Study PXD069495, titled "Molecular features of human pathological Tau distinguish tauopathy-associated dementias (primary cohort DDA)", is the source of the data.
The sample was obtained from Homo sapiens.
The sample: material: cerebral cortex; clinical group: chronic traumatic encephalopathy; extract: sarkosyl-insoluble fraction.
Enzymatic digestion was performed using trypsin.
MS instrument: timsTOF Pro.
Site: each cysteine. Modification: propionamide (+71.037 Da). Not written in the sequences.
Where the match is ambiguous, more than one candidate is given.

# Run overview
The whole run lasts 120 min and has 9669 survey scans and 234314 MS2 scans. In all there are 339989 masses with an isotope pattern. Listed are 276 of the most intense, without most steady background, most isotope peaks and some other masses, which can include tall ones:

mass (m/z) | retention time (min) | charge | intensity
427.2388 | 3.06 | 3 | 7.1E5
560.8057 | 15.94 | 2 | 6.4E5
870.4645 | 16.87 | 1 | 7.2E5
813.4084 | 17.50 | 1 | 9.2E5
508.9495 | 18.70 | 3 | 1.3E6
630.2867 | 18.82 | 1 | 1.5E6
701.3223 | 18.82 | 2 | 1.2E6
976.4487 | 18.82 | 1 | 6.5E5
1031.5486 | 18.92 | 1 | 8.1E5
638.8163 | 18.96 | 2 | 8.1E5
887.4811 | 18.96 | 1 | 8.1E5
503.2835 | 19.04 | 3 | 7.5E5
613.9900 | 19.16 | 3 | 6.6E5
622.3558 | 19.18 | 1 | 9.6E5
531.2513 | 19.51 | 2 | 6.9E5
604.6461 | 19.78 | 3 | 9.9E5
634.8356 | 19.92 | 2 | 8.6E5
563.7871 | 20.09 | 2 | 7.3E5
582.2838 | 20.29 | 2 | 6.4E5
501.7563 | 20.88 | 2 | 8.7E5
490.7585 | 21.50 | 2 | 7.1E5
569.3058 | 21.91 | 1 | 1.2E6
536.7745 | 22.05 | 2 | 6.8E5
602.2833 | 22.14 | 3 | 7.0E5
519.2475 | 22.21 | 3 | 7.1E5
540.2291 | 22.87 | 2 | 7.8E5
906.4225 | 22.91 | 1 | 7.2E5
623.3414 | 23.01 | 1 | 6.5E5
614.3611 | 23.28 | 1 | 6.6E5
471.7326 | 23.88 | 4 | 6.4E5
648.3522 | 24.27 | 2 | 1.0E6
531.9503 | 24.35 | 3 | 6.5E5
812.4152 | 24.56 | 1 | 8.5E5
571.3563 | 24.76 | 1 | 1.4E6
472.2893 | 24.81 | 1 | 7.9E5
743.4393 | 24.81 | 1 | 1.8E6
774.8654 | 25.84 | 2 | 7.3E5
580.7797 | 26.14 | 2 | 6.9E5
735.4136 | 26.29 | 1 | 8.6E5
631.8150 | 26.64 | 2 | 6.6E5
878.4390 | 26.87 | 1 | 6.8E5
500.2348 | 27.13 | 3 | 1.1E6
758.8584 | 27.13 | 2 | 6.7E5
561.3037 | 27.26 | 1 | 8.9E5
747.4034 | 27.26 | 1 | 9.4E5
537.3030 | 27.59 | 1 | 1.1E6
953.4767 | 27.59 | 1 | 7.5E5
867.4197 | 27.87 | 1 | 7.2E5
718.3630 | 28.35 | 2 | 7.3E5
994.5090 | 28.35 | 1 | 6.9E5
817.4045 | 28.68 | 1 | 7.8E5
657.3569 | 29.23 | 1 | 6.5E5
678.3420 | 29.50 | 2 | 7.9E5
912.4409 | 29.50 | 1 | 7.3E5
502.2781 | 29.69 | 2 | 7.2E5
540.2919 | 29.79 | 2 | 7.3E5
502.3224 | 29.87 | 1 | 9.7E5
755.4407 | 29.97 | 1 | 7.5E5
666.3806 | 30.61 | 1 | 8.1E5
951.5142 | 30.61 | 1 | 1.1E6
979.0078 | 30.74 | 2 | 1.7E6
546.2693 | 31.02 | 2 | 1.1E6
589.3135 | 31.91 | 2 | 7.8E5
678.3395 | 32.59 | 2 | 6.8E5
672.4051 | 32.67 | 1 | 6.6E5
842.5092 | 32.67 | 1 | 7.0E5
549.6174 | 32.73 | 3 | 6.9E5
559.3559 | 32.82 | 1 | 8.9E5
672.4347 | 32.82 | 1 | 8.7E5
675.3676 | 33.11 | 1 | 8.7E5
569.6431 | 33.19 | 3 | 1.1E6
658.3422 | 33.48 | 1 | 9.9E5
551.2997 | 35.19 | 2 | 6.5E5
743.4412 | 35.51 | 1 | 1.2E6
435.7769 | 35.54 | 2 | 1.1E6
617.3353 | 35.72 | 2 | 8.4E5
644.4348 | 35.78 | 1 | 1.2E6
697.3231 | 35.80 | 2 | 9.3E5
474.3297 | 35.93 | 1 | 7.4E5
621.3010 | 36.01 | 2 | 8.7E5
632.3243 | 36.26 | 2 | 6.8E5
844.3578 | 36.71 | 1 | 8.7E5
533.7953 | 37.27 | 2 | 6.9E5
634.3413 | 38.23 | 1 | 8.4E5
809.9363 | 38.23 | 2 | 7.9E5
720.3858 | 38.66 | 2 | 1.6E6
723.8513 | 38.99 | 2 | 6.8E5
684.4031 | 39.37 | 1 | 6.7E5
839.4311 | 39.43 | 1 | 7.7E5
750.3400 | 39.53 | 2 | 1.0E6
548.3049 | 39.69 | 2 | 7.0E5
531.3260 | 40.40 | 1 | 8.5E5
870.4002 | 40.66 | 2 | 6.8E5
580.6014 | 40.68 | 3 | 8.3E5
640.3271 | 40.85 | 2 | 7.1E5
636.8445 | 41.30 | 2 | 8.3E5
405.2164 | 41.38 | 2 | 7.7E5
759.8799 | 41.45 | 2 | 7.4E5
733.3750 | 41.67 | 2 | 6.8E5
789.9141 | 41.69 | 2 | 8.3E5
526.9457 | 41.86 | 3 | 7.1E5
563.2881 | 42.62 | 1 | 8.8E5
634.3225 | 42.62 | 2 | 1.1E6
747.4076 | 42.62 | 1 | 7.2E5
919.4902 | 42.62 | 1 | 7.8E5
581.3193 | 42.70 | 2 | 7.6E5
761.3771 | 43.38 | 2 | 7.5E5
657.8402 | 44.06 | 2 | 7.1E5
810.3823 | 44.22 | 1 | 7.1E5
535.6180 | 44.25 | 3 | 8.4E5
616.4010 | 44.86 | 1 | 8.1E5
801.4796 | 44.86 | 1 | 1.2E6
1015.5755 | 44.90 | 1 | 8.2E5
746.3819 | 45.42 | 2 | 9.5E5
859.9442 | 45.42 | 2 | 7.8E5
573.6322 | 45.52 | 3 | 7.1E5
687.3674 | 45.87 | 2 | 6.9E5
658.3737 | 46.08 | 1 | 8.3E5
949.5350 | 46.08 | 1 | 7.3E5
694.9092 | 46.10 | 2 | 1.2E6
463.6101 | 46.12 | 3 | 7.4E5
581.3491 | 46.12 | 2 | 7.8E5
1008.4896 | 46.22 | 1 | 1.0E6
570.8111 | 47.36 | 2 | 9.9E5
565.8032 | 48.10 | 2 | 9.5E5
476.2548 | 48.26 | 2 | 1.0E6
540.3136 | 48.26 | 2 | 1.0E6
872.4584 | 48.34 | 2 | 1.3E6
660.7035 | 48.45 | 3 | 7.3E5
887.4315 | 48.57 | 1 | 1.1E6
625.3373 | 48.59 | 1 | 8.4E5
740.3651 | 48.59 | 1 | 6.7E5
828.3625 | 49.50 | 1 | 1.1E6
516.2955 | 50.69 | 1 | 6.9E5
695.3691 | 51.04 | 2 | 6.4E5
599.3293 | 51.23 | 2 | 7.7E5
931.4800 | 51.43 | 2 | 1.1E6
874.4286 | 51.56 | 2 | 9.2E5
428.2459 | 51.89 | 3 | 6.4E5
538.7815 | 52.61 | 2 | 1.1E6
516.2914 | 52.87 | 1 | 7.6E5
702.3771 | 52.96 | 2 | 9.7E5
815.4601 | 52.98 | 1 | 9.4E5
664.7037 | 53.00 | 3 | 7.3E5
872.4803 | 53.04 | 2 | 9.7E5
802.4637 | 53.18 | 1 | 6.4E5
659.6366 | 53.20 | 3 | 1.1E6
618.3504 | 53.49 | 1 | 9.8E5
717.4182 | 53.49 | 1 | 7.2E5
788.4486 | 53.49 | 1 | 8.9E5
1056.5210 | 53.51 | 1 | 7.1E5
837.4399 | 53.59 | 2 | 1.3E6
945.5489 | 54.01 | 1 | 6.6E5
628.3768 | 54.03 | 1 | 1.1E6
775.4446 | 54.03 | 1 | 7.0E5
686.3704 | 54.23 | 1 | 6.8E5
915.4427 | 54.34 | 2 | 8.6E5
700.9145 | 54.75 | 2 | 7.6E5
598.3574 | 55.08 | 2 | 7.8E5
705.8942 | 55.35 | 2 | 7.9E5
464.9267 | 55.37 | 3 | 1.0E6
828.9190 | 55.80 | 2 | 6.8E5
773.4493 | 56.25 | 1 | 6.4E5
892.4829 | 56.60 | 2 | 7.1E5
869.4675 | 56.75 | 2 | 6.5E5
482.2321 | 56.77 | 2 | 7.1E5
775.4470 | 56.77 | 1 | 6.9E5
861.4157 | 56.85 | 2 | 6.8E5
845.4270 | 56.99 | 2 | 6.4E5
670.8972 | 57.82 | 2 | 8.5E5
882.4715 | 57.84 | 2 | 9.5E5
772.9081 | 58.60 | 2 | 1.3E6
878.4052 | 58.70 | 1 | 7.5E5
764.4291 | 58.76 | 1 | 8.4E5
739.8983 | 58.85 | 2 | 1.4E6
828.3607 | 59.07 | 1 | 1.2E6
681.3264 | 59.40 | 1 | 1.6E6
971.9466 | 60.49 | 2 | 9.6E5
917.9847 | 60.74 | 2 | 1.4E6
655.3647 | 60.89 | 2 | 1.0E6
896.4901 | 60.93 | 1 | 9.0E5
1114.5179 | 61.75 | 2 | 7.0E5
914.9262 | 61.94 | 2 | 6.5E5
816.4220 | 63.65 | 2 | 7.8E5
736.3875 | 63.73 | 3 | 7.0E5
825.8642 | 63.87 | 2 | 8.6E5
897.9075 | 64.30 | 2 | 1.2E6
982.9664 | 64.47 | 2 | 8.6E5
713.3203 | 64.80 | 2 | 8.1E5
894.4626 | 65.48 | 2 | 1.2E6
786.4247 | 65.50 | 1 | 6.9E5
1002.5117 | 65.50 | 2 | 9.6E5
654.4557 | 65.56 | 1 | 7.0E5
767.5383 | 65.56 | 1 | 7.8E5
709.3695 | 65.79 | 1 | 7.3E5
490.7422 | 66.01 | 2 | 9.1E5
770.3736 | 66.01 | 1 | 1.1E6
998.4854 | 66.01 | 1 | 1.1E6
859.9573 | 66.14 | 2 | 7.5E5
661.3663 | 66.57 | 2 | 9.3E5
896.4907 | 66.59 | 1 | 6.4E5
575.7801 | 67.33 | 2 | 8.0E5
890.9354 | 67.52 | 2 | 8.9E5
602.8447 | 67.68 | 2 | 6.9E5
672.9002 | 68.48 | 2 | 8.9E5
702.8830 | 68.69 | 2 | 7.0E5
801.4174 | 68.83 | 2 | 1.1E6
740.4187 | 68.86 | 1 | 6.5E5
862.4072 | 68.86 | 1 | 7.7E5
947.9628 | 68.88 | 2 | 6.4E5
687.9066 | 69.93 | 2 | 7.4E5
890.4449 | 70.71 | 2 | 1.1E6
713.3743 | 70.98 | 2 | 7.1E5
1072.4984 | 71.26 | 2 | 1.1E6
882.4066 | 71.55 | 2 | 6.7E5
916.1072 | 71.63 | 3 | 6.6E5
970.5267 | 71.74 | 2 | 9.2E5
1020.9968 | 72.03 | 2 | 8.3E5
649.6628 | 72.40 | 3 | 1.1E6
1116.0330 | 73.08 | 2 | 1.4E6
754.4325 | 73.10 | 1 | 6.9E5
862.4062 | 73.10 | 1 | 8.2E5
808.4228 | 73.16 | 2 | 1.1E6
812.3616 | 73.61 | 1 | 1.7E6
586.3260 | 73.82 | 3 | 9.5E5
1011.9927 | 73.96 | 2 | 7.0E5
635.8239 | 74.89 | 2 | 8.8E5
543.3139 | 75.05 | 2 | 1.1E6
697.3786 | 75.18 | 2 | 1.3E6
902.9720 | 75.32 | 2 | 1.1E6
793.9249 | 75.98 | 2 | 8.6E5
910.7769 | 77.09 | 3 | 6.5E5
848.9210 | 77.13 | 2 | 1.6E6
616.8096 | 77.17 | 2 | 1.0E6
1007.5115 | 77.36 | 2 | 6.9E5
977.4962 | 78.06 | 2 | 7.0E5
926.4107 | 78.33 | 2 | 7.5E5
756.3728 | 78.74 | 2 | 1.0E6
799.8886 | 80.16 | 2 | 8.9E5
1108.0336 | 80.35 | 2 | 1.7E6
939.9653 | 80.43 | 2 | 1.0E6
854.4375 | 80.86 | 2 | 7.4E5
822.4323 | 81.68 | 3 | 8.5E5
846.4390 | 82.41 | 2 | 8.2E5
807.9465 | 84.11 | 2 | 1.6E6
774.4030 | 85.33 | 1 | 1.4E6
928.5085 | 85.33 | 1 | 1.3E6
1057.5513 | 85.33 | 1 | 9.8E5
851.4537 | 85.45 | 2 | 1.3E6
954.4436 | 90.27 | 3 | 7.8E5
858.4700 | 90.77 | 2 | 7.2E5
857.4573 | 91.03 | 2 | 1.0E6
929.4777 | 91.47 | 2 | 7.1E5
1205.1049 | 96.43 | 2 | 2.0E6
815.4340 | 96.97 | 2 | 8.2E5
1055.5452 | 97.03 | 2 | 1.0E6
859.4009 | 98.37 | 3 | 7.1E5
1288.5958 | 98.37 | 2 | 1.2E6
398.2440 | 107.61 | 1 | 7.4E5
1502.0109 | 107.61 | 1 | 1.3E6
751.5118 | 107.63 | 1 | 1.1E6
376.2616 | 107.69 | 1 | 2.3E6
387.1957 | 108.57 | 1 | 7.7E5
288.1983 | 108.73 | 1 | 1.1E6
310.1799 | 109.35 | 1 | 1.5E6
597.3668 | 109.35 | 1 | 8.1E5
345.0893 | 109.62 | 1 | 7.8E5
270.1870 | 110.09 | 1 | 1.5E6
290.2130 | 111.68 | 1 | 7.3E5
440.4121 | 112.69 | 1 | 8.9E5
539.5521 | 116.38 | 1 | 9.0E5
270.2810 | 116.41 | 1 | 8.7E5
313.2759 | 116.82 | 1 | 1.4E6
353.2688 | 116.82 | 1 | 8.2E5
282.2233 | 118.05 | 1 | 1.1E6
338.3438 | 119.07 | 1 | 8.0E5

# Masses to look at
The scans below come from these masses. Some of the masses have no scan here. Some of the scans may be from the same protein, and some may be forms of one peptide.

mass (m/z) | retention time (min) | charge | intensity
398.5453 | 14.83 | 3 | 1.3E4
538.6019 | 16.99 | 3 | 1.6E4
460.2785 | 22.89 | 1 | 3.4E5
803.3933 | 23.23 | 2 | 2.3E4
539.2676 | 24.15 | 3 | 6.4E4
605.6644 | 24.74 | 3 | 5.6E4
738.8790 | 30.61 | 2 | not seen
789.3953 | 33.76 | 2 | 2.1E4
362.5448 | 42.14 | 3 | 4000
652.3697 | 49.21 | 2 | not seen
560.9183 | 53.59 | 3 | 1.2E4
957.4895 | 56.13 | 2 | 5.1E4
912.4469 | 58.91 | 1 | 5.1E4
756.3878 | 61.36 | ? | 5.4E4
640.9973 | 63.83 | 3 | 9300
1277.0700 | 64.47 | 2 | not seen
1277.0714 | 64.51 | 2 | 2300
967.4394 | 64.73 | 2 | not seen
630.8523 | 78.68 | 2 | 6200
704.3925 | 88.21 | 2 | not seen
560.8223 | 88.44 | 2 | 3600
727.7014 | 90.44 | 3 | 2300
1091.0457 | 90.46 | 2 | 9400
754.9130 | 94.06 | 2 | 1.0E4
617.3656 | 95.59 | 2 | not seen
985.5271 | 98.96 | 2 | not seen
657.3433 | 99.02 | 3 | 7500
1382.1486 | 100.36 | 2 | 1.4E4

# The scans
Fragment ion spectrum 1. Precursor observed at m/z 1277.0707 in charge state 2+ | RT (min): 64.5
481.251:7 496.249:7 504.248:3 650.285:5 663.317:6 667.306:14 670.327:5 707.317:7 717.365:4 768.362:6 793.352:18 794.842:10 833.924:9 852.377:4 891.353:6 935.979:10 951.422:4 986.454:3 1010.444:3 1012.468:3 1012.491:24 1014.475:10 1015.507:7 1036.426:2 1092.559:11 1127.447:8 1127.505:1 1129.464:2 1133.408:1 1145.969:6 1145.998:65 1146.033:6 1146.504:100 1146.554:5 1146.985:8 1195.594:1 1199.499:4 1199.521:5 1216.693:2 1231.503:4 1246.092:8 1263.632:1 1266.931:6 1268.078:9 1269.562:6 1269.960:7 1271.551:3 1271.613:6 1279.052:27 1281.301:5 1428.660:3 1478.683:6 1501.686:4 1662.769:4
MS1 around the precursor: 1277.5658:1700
Putative IDs:
1. YVPGSASMGTTM(ox)AGVDPFTGNSAYR, probability 99%
Peak identities: y4 (496.249), b5 (504.248), y6-NH3 (650.285), y6 (667.306), y7 (768.362), b8 (793.352), y16 2+ (852.377), b10 (951.422), y9 (1012.491), y10 (1127.505), y23 2+ (1145.998), y23 2+ isotope (1146.504), b12 (1199.499), prec-H2O 2+ (1268.078), y14 (1501.686)

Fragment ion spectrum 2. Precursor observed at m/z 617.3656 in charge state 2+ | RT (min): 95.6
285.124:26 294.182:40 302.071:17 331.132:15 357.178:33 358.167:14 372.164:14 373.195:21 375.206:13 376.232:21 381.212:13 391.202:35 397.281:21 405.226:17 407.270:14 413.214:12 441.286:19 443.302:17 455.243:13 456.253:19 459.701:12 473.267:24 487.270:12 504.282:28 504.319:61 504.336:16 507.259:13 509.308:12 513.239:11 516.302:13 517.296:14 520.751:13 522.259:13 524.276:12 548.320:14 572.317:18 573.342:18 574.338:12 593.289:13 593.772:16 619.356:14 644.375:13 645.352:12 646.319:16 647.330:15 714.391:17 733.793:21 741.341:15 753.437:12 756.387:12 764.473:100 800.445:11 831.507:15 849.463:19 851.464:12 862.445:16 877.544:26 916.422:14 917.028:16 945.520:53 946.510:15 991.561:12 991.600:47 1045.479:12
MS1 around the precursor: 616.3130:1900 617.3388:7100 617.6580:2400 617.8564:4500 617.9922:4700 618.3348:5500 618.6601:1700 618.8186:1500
Putative IDs:
1. LENIFLPLFK, probability 99%
Peak identities: y2 (294.182), b3 (357.178), int(NIF) (375.206), y3 (407.270), y4 (504.319), y6 (764.473), y8 (991.600)

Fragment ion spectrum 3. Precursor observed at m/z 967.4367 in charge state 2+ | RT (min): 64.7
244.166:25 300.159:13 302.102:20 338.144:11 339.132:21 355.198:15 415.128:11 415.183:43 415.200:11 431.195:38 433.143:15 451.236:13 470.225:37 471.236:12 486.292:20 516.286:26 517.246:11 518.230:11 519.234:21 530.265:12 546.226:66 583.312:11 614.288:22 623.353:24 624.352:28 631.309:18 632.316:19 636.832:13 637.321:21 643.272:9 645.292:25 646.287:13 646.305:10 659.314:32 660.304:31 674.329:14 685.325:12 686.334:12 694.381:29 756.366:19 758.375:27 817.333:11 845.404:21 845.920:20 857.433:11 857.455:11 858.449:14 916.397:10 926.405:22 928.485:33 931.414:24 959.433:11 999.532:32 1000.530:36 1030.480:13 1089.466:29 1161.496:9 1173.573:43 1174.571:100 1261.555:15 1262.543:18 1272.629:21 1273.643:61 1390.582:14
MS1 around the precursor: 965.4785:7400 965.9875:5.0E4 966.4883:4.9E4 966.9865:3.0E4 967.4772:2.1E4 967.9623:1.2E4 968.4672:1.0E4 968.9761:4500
Putative IDs:
1. LGEMIETAYGENFACSK, probability 90%
Peak identities: b3 (300.159), b4 (431.195), b7-H2O (756.366), b8 (845.404), y8 (926.405), y9 (1089.466), y11 (1261.555), y12 (1390.582)
Looks chimeric with: IEGDMIVCAAYAHELPK [z=2] - y2 (244.166), b4 (415.183), y4 (486.292), b5 (546.226), y5 (623.353), b7 (758.375), y7 (857.455), y8 (928.485), y9 (999.532), y10 (1173.573)

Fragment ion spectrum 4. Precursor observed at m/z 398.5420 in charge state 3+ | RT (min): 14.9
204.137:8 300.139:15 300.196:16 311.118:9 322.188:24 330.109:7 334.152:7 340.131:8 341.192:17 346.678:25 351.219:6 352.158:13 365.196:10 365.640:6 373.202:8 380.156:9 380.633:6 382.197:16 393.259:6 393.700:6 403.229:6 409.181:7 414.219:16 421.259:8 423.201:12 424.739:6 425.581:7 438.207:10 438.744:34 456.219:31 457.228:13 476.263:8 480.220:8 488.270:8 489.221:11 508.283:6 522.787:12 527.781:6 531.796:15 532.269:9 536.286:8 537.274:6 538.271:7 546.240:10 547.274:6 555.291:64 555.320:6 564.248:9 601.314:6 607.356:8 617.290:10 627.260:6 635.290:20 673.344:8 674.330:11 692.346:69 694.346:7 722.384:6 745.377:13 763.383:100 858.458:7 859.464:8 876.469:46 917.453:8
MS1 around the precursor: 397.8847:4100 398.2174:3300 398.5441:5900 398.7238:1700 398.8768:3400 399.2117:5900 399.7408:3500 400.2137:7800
Putative IDs:
1. MSVIAHVDHGK, probability 99%
Peak identities: y2 (204.137), b3-H2O (300.139), int(IAH) (322.188), y3 (341.192), y6 2+ (346.678), y7 2+ (382.197), int(VDHG) (409.181), int(VIAH) (421.259), int(AHVD) (423.201), y4-H2O (438.207), y8 2+ (438.744), y4 (456.219), y9 2+ (488.270), int(HVDH) (489.221), y10-H2O 2+ (522.787), y10 2+ (531.796), y5-H2O (537.274), y5-NH3 (538.271), y5 (555.291), y6-H2O (674.330), y6 (692.346), y7-H2O (745.377), y7 (763.383), y8-H2O (858.458), y8-H2O isotope (859.464), y8 (876.469)

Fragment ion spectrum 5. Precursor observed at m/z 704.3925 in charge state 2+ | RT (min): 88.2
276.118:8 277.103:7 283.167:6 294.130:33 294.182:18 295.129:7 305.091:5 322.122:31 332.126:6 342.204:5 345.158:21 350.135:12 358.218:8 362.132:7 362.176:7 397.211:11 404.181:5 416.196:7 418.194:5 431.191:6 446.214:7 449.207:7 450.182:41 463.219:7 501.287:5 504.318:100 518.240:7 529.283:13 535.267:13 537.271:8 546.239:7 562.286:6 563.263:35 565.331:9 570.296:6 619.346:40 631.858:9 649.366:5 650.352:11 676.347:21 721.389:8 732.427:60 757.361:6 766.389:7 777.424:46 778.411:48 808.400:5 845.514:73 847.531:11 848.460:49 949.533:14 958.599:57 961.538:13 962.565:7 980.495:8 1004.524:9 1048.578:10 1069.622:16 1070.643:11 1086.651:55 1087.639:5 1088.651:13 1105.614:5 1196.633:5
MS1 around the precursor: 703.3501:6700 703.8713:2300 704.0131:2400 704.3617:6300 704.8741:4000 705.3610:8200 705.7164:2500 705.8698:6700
Putative IDs:
1. FCQLILDPIFK, probability 99%
Peak identities: a2 (294.130), y2 (294.182), b2 (322.122), int(ILD) (342.204), int(CQL) (416.196), b3 (450.182), y4 (504.318), int(CQLI) (529.283), a4 (535.267), b4-NH3 (546.239), b4 (563.263), y5 (619.346), b5 (676.347), y6 (732.427), y7 (845.514), y8 (958.599), y9-NH3 (1069.622), y9 (1086.651)

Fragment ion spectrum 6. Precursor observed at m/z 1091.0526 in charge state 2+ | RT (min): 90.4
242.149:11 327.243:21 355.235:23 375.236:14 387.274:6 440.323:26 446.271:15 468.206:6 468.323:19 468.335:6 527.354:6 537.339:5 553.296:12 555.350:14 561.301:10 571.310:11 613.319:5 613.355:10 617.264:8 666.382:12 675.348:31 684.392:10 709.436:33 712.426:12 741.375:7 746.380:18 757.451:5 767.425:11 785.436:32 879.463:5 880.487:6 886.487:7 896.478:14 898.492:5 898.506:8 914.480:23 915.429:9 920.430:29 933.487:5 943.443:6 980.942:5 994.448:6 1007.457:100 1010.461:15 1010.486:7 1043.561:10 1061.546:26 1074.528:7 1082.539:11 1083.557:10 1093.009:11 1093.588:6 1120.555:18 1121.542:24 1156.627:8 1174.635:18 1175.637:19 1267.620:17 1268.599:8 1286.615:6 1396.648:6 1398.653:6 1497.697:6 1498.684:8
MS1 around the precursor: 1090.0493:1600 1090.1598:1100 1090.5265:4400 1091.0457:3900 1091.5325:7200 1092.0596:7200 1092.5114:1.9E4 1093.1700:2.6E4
Putative IDs:
1. GLAILSETEFLSCANDASIR, probability 99%
Peak identities: b3 (242.149), b4 (355.235), y3 (375.236), a5 (440.323), y4 (446.271), b5 (468.323), a6 (527.354), b6-H2O (537.339), b6 (555.350), y5 (561.301), b7-H2O (666.382), y6 (675.348), b7 (684.392), y7 (746.380), b8-H2O (767.425), b8 (785.436), a9 (886.487), b9-H2O (896.478), b9 (914.480), y8 (920.430), y9 (1007.457), b10 (1061.546), prec-NH3 2+ (1082.539), y10 (1120.555), b11-H2O (1156.627), b11 (1174.635), b11 isotope (1175.637), y11 (1267.620), y12 (1396.648), y13 (1497.697)

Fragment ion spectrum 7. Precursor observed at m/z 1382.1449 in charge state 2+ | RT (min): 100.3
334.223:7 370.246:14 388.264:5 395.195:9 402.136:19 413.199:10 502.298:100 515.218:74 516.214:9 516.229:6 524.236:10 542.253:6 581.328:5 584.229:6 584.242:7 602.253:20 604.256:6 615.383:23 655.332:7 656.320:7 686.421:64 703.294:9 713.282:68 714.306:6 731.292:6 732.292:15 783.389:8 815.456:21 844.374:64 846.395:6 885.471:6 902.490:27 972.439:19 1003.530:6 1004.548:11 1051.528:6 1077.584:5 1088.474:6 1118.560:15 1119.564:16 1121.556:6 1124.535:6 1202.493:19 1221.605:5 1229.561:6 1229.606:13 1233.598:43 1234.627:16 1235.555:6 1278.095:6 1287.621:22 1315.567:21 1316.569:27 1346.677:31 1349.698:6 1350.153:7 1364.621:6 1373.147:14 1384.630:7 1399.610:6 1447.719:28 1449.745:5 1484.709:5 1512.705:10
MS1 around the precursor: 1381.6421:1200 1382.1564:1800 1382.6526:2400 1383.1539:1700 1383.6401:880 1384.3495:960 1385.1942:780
Putative IDs:
1. (carb)-M(ox)DPLSELQDDLTLDDTSEALNQLK, probability 55%
2. (carb)-MDP(ox)LSELQDDLTLDDTSEALNQLK, probability 15%
Peak identities, taking the likeliest candidate: y3-H2O (370.246), int(DPLS) (413.199), y4 (502.298), b4 (516.214), y5 (615.383), y6 (686.421), b6 (732.292), y7 (815.456), y8-NH3 (885.471), y8 (902.490), y9 (1003.530), b9 (1088.474), y10 (1118.560), y10 isotope (1119.564), y20 2+ (1124.535), y22 2+ (1229.606), y11 (1233.598), b11 (1316.569), y12 (1346.677), prec-CH4SO 2+ (1350.153), prec-H2O 2+ (1373.147), b12-H2O (1399.610), y13 (1447.719), b13-H2O (1512.705)

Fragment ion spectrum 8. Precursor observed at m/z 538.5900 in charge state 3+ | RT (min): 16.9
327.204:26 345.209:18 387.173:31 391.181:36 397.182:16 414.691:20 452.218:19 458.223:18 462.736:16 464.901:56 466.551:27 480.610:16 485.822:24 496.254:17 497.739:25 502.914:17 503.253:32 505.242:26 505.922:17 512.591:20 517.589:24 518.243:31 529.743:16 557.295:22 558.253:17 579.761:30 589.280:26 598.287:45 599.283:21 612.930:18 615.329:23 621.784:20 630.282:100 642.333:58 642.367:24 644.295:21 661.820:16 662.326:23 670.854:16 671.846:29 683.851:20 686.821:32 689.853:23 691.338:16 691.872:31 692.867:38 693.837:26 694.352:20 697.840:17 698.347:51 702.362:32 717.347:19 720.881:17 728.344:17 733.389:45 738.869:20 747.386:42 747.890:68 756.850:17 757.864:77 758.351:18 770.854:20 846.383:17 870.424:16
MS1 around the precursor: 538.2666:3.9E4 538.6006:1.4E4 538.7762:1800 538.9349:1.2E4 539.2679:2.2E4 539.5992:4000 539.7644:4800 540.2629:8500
Putative IDs:
1. TGT(-h2o)ITTFEHAHNM(ox)R, probability 85%
Peak identities: y6 2+ (391.181), y11 3+ (458.223), b6 (557.295), y9 2+ (579.761), y10-CH4SO 2+ (598.287), y10 2+ (630.282), y5 (644.295), y11 2+ (686.821), y12 2+ (728.344), y13 2+ (756.850)

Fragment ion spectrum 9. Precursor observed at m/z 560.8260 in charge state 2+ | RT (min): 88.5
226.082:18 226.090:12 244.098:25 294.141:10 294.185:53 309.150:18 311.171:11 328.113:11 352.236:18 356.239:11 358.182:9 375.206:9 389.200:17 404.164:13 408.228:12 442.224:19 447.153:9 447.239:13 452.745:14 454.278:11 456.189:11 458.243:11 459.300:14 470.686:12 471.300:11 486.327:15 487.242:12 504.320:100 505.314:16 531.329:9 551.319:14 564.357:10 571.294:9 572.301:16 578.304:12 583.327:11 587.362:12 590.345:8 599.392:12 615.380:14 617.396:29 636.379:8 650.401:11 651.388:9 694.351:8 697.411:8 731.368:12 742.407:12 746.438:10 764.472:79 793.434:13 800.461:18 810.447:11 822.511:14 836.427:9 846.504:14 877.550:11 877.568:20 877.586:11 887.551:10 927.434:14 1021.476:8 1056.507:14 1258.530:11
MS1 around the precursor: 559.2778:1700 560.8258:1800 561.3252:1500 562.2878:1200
Compared with scan 2, this peptide measures about 113.08 Da lighter. The peaks in common include scan 2's y2, y4 and y6. Shifted by that mass: that scan's b3 to 244.098 (b2 here).
Putative IDs:
1. ENIFLPLFK, probability 99%
Peak identities: b2-H2O (226.082), b2 (244.098), y2 (294.185), int(NIF) (375.206), int(IFLP) (471.300), y4 (504.320), y5 (617.396), y6 (764.472), b7-NH3 (810.447), y7 (877.550)

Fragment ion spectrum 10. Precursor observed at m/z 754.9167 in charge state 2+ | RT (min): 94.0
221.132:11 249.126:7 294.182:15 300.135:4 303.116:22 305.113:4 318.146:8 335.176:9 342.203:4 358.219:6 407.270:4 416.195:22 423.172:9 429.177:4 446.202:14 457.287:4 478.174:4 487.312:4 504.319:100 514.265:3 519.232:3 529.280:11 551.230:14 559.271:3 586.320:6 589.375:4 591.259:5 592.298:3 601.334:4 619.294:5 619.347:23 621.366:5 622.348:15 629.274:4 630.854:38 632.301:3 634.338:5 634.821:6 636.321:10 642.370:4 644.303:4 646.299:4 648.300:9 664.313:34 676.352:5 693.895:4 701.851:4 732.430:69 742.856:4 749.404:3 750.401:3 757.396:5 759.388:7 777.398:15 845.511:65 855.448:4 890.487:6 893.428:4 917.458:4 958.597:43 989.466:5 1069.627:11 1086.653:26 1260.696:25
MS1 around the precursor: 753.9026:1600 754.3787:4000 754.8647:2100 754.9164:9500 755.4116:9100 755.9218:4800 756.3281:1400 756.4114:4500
Compared with scan 5, the neutral mass is about 101.05 Da heavier. Recurring here: that scan's y2, y4, y5, y6, y7, y8 and y9. Moved by the same mass: scan 5's b2 to 423.172 (b3 here), b3 to 551.230 (b4 here), b4 to 664.313 (b5 here), b5 to 777.398 (b6 here).
Putative IDs:
1. TFCQLILDPIFK, probability 99%
Peak identities: a2 (221.132), b2 (249.126), y2 (294.182), int(ILD) (342.203), y3 (407.270), int(CQL) (416.195), b3 (423.172), y4 (504.319), int(CQLI) (529.280), b4 (551.230), y5-H2O (601.334), y5 (619.347), y10-NH3 2+ (622.348), y10 2+ (630.854), a5 (636.321), b5-H2O (646.299), b5 (664.313), y6 (732.430), a6 (749.404), b6-H2O (759.388), b6 (777.398), y7 (845.511), b7 (890.487), y8 (958.597), y9-NH3 (1069.627), y9 (1086.653), y10 (1260.696)

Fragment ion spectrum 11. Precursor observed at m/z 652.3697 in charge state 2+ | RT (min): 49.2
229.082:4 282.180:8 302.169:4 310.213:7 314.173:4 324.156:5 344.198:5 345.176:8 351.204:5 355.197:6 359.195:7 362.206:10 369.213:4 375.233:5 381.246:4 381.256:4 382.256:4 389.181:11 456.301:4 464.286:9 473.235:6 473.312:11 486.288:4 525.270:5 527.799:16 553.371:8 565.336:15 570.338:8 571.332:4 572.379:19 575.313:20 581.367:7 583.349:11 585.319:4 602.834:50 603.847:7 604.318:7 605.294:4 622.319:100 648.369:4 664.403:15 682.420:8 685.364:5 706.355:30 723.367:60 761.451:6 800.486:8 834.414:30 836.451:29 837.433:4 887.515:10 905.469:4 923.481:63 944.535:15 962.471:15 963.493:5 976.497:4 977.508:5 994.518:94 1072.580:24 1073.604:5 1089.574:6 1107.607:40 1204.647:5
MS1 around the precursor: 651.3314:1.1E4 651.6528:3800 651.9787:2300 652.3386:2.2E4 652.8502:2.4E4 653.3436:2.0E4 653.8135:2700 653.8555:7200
Putative IDs:
1. VPIASLTPYQSK, probability 99%
Peak identities: int(PIA) (282.180), int(SLT) (302.169), b3 (310.213), y3-H2O (344.198), y3-NH3 (345.176), y3 (362.206), int(PIAS) (369.213), b4 (381.246), int(PYQ) (389.181), y4 (525.270), a6 (553.371), b6 (581.367), int(PIASLT) (583.349), y11 2+ (602.834), y5-H2O (604.318), y5-NH3 (605.294), y5 (622.319), b7-H2O (664.403), b7 (682.420), y6 (723.367), b8-H2O (761.451), y7 (836.451), y8-H2O (905.469), y8 (923.481), y9-H2O (976.497), y9-NH3 (977.508), y9 (994.518), y10 (1107.607), y11 (1204.647)

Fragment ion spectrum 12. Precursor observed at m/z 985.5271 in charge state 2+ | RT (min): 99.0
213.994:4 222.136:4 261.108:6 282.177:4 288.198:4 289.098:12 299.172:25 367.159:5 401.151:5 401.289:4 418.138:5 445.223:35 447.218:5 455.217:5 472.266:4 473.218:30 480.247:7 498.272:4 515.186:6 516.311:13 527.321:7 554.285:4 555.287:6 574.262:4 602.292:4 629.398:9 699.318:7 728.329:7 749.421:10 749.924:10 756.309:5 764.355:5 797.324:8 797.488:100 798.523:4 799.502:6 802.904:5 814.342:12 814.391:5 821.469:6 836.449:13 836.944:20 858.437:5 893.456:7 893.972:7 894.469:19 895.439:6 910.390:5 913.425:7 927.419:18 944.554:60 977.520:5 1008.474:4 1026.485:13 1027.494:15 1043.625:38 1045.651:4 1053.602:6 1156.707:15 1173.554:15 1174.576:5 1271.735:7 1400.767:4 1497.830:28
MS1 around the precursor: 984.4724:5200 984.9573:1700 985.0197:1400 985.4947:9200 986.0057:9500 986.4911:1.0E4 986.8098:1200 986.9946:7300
Putative IDs:
1. AINCPEDIVFPALDILR, probability 99%
Peak identities: y2 (288.198), int(NC) (289.098), b3 (299.172), int(CPE) (401.151), y3 (401.289), a4 (445.223), int(PEDI) (455.217), b4 (473.218), y4 (516.311), int(PEDIV) (554.285), y5 (629.398), b6 (699.318), y13 2+ (749.421), y13 2+ isotope (749.924), b7-NH3 (797.324), y7 (797.488), b7 (814.342), y14 2+ (836.449), y14 2+ isotope (836.944), y15 2+ (893.456), b8-NH3 (910.390), b8 (927.419), y8 (944.554), b9-H2O (1008.474), b9 (1026.485), b9 isotope (1027.494), y9 (1043.625), y10 (1156.707), b10 (1173.554), y11 (1271.735), y12 (1400.767), y13 (1497.830)

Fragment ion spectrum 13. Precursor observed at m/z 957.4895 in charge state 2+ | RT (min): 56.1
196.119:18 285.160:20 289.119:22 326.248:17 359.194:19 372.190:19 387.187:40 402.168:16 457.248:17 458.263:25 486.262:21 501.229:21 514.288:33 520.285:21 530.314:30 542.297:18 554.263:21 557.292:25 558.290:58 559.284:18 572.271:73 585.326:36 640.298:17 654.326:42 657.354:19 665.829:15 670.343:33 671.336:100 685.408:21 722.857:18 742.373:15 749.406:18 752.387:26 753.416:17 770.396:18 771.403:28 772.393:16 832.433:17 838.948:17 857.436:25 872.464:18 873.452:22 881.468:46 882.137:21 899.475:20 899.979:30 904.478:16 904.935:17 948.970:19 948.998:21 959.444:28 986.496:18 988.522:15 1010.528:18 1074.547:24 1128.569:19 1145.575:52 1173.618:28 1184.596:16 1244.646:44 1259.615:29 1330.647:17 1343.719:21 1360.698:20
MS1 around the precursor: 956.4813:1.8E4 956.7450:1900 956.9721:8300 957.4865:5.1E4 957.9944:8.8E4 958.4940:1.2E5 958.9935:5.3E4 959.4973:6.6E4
Putative IDs: no reliable match

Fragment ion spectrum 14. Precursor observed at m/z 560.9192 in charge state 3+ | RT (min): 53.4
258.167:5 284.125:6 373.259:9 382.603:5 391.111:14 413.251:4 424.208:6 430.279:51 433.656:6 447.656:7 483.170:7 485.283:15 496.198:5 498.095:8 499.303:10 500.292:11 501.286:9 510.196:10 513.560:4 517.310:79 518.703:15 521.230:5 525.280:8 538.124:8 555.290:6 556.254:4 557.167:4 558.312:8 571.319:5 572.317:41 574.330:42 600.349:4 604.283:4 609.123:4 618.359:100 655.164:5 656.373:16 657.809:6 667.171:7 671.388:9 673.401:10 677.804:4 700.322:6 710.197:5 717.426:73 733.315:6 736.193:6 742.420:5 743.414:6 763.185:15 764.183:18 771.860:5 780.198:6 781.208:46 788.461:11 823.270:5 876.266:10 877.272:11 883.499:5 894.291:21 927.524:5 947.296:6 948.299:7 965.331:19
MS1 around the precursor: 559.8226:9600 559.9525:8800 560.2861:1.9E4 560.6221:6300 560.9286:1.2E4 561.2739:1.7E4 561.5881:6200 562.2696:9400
Putative IDs: no confident match

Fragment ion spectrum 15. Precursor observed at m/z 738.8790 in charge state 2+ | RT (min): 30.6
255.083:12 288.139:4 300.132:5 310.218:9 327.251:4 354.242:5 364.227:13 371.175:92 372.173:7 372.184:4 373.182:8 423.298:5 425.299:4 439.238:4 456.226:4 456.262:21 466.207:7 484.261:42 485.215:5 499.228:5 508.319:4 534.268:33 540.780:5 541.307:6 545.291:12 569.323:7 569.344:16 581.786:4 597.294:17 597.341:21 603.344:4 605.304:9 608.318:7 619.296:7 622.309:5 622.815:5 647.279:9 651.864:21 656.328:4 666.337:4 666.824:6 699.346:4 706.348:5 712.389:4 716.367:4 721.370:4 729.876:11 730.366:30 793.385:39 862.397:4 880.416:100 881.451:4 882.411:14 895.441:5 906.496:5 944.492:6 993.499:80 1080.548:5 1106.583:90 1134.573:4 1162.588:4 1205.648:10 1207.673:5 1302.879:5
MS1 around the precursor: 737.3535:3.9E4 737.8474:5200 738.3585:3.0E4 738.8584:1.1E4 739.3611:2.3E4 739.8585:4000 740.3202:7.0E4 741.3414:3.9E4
Putative IDs:
1. CPVIISSTAHYSK, probability 99%
Peak identities: b3 (371.175), int(PVII) (423.298), a4 (456.262), b4 (484.261), y4 (534.268), b10 2+ (540.780), a5 (569.344), b5 (597.341), y5 (605.304), b11 2+ (622.309), b11 2+ isotope (622.815), y12 2+ (651.864), y6 (706.348), prec-H2O 2+ (729.876), prec-NH3 2+ (730.366), y7 (793.385), y8-H2O (862.397), y8 (880.416), y9 (993.499), b10 (1080.548), y10 (1106.583), y11 (1205.648)

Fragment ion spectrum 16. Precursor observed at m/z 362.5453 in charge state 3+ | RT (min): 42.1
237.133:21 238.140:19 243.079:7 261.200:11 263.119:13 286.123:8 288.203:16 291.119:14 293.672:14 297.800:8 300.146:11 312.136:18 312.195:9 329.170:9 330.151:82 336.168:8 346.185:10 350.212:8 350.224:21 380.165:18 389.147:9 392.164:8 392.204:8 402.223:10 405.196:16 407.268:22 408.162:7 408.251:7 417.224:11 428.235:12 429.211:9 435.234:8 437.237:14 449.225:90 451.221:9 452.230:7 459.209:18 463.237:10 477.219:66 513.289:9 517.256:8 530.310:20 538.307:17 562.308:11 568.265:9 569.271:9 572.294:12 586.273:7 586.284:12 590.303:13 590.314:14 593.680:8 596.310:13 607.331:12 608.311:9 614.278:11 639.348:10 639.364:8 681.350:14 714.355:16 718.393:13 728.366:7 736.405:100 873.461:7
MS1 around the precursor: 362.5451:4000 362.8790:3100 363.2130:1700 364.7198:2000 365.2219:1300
Putative IDs:
1. IVHPTMFIK, probability 99%
Peak identities: int(PTM-H2O) (312.136), int(PTM) (330.151), int(HPT) (336.168), b3 (350.224), int(TMF) (380.165), int(MFI) (392.204), y3 (407.268), y7-H2O 2+ (428.235), int(VHPT) (435.234), y7 2+ (437.237), int(PTMF) (477.219), b5-H2O (530.310), y4 (538.307), int(PTMFI) (590.303), y5 (639.348), y6-H2O (718.393), y6 (736.405), y7 (873.461)

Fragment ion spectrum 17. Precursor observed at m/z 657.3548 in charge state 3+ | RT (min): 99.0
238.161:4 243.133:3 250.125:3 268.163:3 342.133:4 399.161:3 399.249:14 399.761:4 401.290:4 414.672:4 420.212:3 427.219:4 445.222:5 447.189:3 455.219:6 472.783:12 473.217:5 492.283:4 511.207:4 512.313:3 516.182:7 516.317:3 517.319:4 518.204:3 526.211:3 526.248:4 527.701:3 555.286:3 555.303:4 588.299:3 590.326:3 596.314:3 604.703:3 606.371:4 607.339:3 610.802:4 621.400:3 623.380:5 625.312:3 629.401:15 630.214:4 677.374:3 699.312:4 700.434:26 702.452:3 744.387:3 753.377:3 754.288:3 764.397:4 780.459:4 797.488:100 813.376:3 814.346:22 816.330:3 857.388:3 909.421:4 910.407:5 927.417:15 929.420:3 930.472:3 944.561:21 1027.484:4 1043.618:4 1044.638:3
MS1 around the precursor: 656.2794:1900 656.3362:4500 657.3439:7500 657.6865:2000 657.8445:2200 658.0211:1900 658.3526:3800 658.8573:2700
Same neutral mass as scan 12, at another charge and at about the same time. The peaks in common include scan 12's b7, b8, y3, y4, y5, y7, y8 and y9.
Putative IDs:
1. AINCPEDIVFPALDILR, probability 99%
Peak identities: int(PED) (342.133), y7 2+ (399.249), y3 (401.290), a4 (445.222), y8 2+ (472.783), b4 (473.217), y4 (516.317), int(PALDIL) (623.380), y5 (629.401), b6 (699.312), y6 (700.434), y7-NH3 (780.459), y7 (797.488), b7 (814.346), b8-H2O (909.421), b8-NH3 (910.407), b8 (927.417), y8 (944.561), y9 (1043.618)

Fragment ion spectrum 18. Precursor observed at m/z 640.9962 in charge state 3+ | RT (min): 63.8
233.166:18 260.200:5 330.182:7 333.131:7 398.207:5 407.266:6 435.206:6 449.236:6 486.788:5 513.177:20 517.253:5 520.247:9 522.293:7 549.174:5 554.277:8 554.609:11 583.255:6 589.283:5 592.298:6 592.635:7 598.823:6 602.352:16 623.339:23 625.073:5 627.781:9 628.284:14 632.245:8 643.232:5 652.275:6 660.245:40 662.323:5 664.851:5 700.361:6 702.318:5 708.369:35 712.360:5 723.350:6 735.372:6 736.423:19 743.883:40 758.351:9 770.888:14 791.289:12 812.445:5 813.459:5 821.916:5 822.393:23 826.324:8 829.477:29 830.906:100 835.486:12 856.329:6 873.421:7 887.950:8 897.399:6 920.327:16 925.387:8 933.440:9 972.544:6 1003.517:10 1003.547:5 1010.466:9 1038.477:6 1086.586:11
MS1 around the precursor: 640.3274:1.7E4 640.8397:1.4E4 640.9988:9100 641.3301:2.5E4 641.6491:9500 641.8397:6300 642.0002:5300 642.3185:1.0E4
Putative IDs:
1. FICASNQNHVLTDFIK, probability 99%
Peak identities: a2 (233.166), y2 (260.200), y3 (407.266), b3 (435.206), y8 2+ (486.788), y4 (522.293), y14 3+ (554.277), y14 3+ isotope (554.609), y10-H2O 2+ (598.823), y5 (623.339), y11 2+ (664.851), y12 2+ (708.369), y13-NH3 2+ (735.372), y6 (736.423), y13 2+ (743.883), y14-H2O 2+ (821.916), b14-H2O 2+ (822.393), y14 2+ (830.906), y7 (835.486), b15 2+ (887.950), y8 (972.544), y9 (1086.586)

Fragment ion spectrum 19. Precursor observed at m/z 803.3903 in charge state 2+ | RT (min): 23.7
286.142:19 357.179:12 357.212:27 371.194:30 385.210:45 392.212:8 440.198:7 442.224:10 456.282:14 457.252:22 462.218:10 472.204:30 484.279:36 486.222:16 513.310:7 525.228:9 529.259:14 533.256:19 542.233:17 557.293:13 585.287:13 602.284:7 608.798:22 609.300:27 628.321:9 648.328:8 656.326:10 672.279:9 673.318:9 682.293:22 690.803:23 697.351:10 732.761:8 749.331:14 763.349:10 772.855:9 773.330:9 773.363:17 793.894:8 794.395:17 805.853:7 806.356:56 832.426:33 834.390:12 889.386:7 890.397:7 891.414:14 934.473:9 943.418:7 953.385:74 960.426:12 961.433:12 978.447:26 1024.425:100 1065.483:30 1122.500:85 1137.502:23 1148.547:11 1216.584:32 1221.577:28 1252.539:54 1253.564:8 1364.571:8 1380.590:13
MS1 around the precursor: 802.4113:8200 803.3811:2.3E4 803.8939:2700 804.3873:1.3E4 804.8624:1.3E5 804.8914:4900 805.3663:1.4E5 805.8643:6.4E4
Putative IDs:
1. IGDVVGSSGAN(deam)QQTSGK, probability 95%
Peak identities: b3 (286.142), a4 (357.212), int(GDVV) (371.194), b4 (385.210), y4 (392.212), a5 (456.282), b5 (484.279), y13-H2O 2+ (602.284), b7 (628.321), y6 (648.328), b8-H2O (697.351), y7 (763.349), prec-H2O 2+ (794.395), y8 (834.390), y9 (891.414), y10-H2O (960.426), y10-NH3 (961.433), y10 (978.447), y11 (1065.483), y12 (1122.500), y13 (1221.577)

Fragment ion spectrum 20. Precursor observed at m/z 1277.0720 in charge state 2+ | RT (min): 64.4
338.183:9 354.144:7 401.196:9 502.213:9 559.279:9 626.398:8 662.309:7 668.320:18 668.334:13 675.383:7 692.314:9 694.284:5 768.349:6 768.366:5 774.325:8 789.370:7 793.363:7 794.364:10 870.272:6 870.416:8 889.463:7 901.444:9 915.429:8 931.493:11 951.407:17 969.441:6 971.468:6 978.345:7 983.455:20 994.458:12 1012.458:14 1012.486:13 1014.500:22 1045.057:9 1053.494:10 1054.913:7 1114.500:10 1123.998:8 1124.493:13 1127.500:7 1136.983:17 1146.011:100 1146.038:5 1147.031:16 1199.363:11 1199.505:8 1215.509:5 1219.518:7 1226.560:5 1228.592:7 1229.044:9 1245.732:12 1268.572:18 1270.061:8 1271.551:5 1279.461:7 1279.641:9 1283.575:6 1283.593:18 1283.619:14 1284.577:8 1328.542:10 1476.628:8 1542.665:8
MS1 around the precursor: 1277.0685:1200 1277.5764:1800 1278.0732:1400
The same precursor as scan 1 and at about the same time. Shared peaks include scan 1's b8, b10, b12, y7, y9, y10 and y23 2+.
Putative IDs:
1. YVPGSASMGTTM(ox)AGVDPFTGNSAYR, probability 75%
2. YVPGSASM(ox)GTTMAGVDPFTGNSAYR, probability 25%
Peak identities, taking the likeliest candidate: y2 (338.183), b7 (662.309), y7 (768.366), b8 (793.363), y8 (915.429), b10 (951.407), y9-H2O (994.458), y9 (1012.486), y10 (1127.500), y23-H2O 2+ (1136.983), y23 2+ (1146.011), b12 (1199.505), y11 (1226.560), prec-NH3 2+ (1268.572), y12 (1283.593)

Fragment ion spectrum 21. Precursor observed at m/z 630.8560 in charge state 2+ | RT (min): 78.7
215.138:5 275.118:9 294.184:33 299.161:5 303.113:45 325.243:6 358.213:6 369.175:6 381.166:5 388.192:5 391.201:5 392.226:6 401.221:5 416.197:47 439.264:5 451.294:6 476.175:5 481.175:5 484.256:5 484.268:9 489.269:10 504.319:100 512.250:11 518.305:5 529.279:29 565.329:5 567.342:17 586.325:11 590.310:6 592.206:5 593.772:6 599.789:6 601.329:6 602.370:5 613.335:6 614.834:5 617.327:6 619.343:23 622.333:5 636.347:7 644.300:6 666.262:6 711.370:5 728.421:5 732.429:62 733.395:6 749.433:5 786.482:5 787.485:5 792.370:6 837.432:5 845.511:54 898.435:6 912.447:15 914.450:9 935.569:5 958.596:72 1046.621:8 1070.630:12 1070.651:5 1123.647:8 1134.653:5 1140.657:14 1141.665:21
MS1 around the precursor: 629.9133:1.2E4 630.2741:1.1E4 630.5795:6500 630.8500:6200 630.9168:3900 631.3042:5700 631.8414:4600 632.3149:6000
Compared with scan 5, this peptide measures about 147.07 Da lighter. The peaks in common include scan 5's y2, y4, y5, y6, y7 and y8. Shifted by that mass: scan 5's b3 to 303.113 (b2 here), b4 to 416.197 (b3 here), b5 to 529.279 (b4 here).
Putative IDs:
1. CQLILDPIFK, probability 99%
Peak identities: a2 (275.118), y2 (294.184), b2 (303.113), int(PIF) (358.213), b3 (416.197), y4 (504.319), b4-NH3 (512.250), b4 (529.279), y5-H2O (601.329), y5 (619.343), y6 (732.429), y7 (845.511), y8 (958.596)

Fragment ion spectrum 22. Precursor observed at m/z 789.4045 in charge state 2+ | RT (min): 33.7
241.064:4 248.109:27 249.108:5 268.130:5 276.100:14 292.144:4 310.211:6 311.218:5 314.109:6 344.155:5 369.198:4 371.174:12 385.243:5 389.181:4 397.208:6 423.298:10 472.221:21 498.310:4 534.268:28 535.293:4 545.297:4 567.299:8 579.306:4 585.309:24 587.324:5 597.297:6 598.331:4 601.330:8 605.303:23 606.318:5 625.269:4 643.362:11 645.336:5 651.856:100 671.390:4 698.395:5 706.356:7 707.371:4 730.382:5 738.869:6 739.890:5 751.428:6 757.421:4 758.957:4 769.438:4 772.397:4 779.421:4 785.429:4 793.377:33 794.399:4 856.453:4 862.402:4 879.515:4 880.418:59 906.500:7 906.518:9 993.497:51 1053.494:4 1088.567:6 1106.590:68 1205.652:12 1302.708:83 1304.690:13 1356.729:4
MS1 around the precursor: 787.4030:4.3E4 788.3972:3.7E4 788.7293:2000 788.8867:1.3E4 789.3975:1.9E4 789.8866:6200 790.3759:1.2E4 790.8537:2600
Relative to scan 15, this peptide measures about 101.05 Da heavier. Recurring here: that scan's y5, y6, y7, y8, y9, y10, y11 and y12 2+. Moved by the same mass: scan 15's b3 to 472.221 (b4 here), b4 to 585.309 (b5 here), b5 to 698.395 (b6 here).
Putative IDs:
1. TCPVIISSTAHYSK, probability 99%
Peak identities: a2 (248.109), b2 (276.100), int(PVI) (310.211), int(CPV) (371.174), y3 (397.208), int(PVII) (423.298), b4 (472.221), y4 (534.268), b5-H2O (567.299), b5 (585.309), y5 (605.303), y12 2+ (651.856), b6 (698.395), y6 (706.356), y13 2+ (738.869), b7 (785.429), y7 (793.377), y8-H2O (862.402), y8 (880.418), y9 (993.497), y10-H2O (1088.567), y10 (1106.590), y11 (1205.652), y12 (1302.708)

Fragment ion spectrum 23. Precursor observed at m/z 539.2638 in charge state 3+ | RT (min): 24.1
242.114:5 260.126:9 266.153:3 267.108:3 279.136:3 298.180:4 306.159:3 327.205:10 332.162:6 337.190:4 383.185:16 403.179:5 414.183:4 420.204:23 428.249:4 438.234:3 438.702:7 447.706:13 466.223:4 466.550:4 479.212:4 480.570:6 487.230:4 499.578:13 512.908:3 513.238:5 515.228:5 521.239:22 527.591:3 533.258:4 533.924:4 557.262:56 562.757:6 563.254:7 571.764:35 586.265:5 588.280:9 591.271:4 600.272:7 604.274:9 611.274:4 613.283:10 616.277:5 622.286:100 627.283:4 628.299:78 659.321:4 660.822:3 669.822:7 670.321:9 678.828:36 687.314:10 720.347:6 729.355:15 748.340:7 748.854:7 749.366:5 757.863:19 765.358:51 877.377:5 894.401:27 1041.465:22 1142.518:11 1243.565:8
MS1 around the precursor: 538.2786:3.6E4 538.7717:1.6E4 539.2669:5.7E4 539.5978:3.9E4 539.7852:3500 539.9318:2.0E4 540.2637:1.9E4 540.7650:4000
Putative IDs:
1. TGTITTFEHAHNMR, probability 99%
Peak identities: b3-H2O (242.114), b3 (260.126), int(EH) (267.108), y4 2+ (279.136), y2 (306.159), y6 2+ (383.185), y3-NH3 (403.179), y3 (420.204), y7-H2O 2+ (438.702), y7 2+ (447.706), int(TTFE) (479.212), int(TFEH) (515.228), y8 2+ (521.239), prec-H2O 3+ (533.258), y4 (557.262), y9-H2O 2+ (562.757), y9-NH3 2+ (563.254), y9 2+ (571.764), y5-NH3 (611.274), y10-H2O 2+ (613.283), y10 2+ (622.286), y5 (628.299), y11-H2O 2+ (669.822), y11-NH3 2+ (670.321), y11 2+ (678.828), y12-H2O 2+ (720.347), y12 2+ (729.355), y6-NH3 (748.340), y13-H2O 2+ (748.854), y13 2+ (757.863), y6 (765.358), y7-NH3 (877.377), y7 (894.401), y8 (1041.465), y9 (1142.518), y10 (1243.565)

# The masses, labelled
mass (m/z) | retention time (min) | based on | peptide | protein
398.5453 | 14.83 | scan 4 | MSVIAHVDHGK | EEF2
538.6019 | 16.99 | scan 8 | TGT(-h2o)ITTFEHAHNM(ox)R | EEF2
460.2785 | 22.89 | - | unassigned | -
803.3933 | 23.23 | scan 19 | IGDVVGSSGAN(deam)QQTSGK | PLAA
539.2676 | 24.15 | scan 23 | TGTITTFEHAHNMR | EEF2
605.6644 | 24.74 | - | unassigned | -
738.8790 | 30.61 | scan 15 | CPVIISSTAHYSK | THNSL1
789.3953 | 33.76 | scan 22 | TCPVIISSTAHYSK | THNSL1
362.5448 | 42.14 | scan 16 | IVHPTMFIK | ARHGAP1
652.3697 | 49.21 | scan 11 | VPIASLTPYQSK | RPA1
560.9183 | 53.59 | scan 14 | unassigned | -
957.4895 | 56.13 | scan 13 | unassigned | -
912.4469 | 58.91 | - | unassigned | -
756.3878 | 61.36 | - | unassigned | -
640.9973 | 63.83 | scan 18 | FICASNQNHVLTDFIK | THNSL1
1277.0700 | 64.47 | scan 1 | YVPGSASMGTTM(ox)AGVDPFTGNSAYR | PLAA
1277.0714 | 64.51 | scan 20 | YVPGSASMGTTM(ox)AGVDPFTGNSAYR (site uncertain) | PLAA
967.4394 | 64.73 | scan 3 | LGEMIETAYGENFACSK | THNSL1
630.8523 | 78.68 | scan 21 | CQLILDPIFK | EEF2
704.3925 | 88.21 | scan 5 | FCQLILDPIFK | EEF2
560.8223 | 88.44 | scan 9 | ENIFLPLFK | AMPD3
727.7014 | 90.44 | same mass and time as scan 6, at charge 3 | GLAILSETEFLSCANDASIR | PLAA
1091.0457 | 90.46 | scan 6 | GLAILSETEFLSCANDASIR | PLAA
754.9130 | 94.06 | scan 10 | TFCQLILDPIFK | EEF2
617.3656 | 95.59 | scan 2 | LENIFLPLFK | AMPD3
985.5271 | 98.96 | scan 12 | AINCPEDIVFPALDILR | PLAA
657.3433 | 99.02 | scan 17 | AINCPEDIVFPALDILR | PLAA
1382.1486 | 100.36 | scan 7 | (carb)-M(ox)DPLSELQDDLTLDDTSEALNQLK (uncertain) | ARHGAP1, if the peptide is right

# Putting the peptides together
- Scans 1, 6, 12, 17, 19 and 20: 4 peptides of Phospholipase A-2-activating protein (PLAA, Q9Y263). These scans cover residues 196-215, 377-393, 500-524 and 602-618 of its 795 residues.
- Scans 2 and 9: 2 peptides of AMP deaminase 3 (AMPD3, Q01432). These scans cover residues 493-502 of its 767 residues.
- Scans 3, 15, 18 and 22: 4 peptides of Threonine synthase-like 1 (THNSL1, Q8IYQ7). These scans cover residues 310-326, 530-545 and 657-670 of its 743 residues.
- Scans 4, 5, 8, 10, 21 and 23: 5 peptides of Elongation factor 2 (EEF2, P13639). These scans cover residues 22-32, 288-299 and 482-495 of its 858 residues.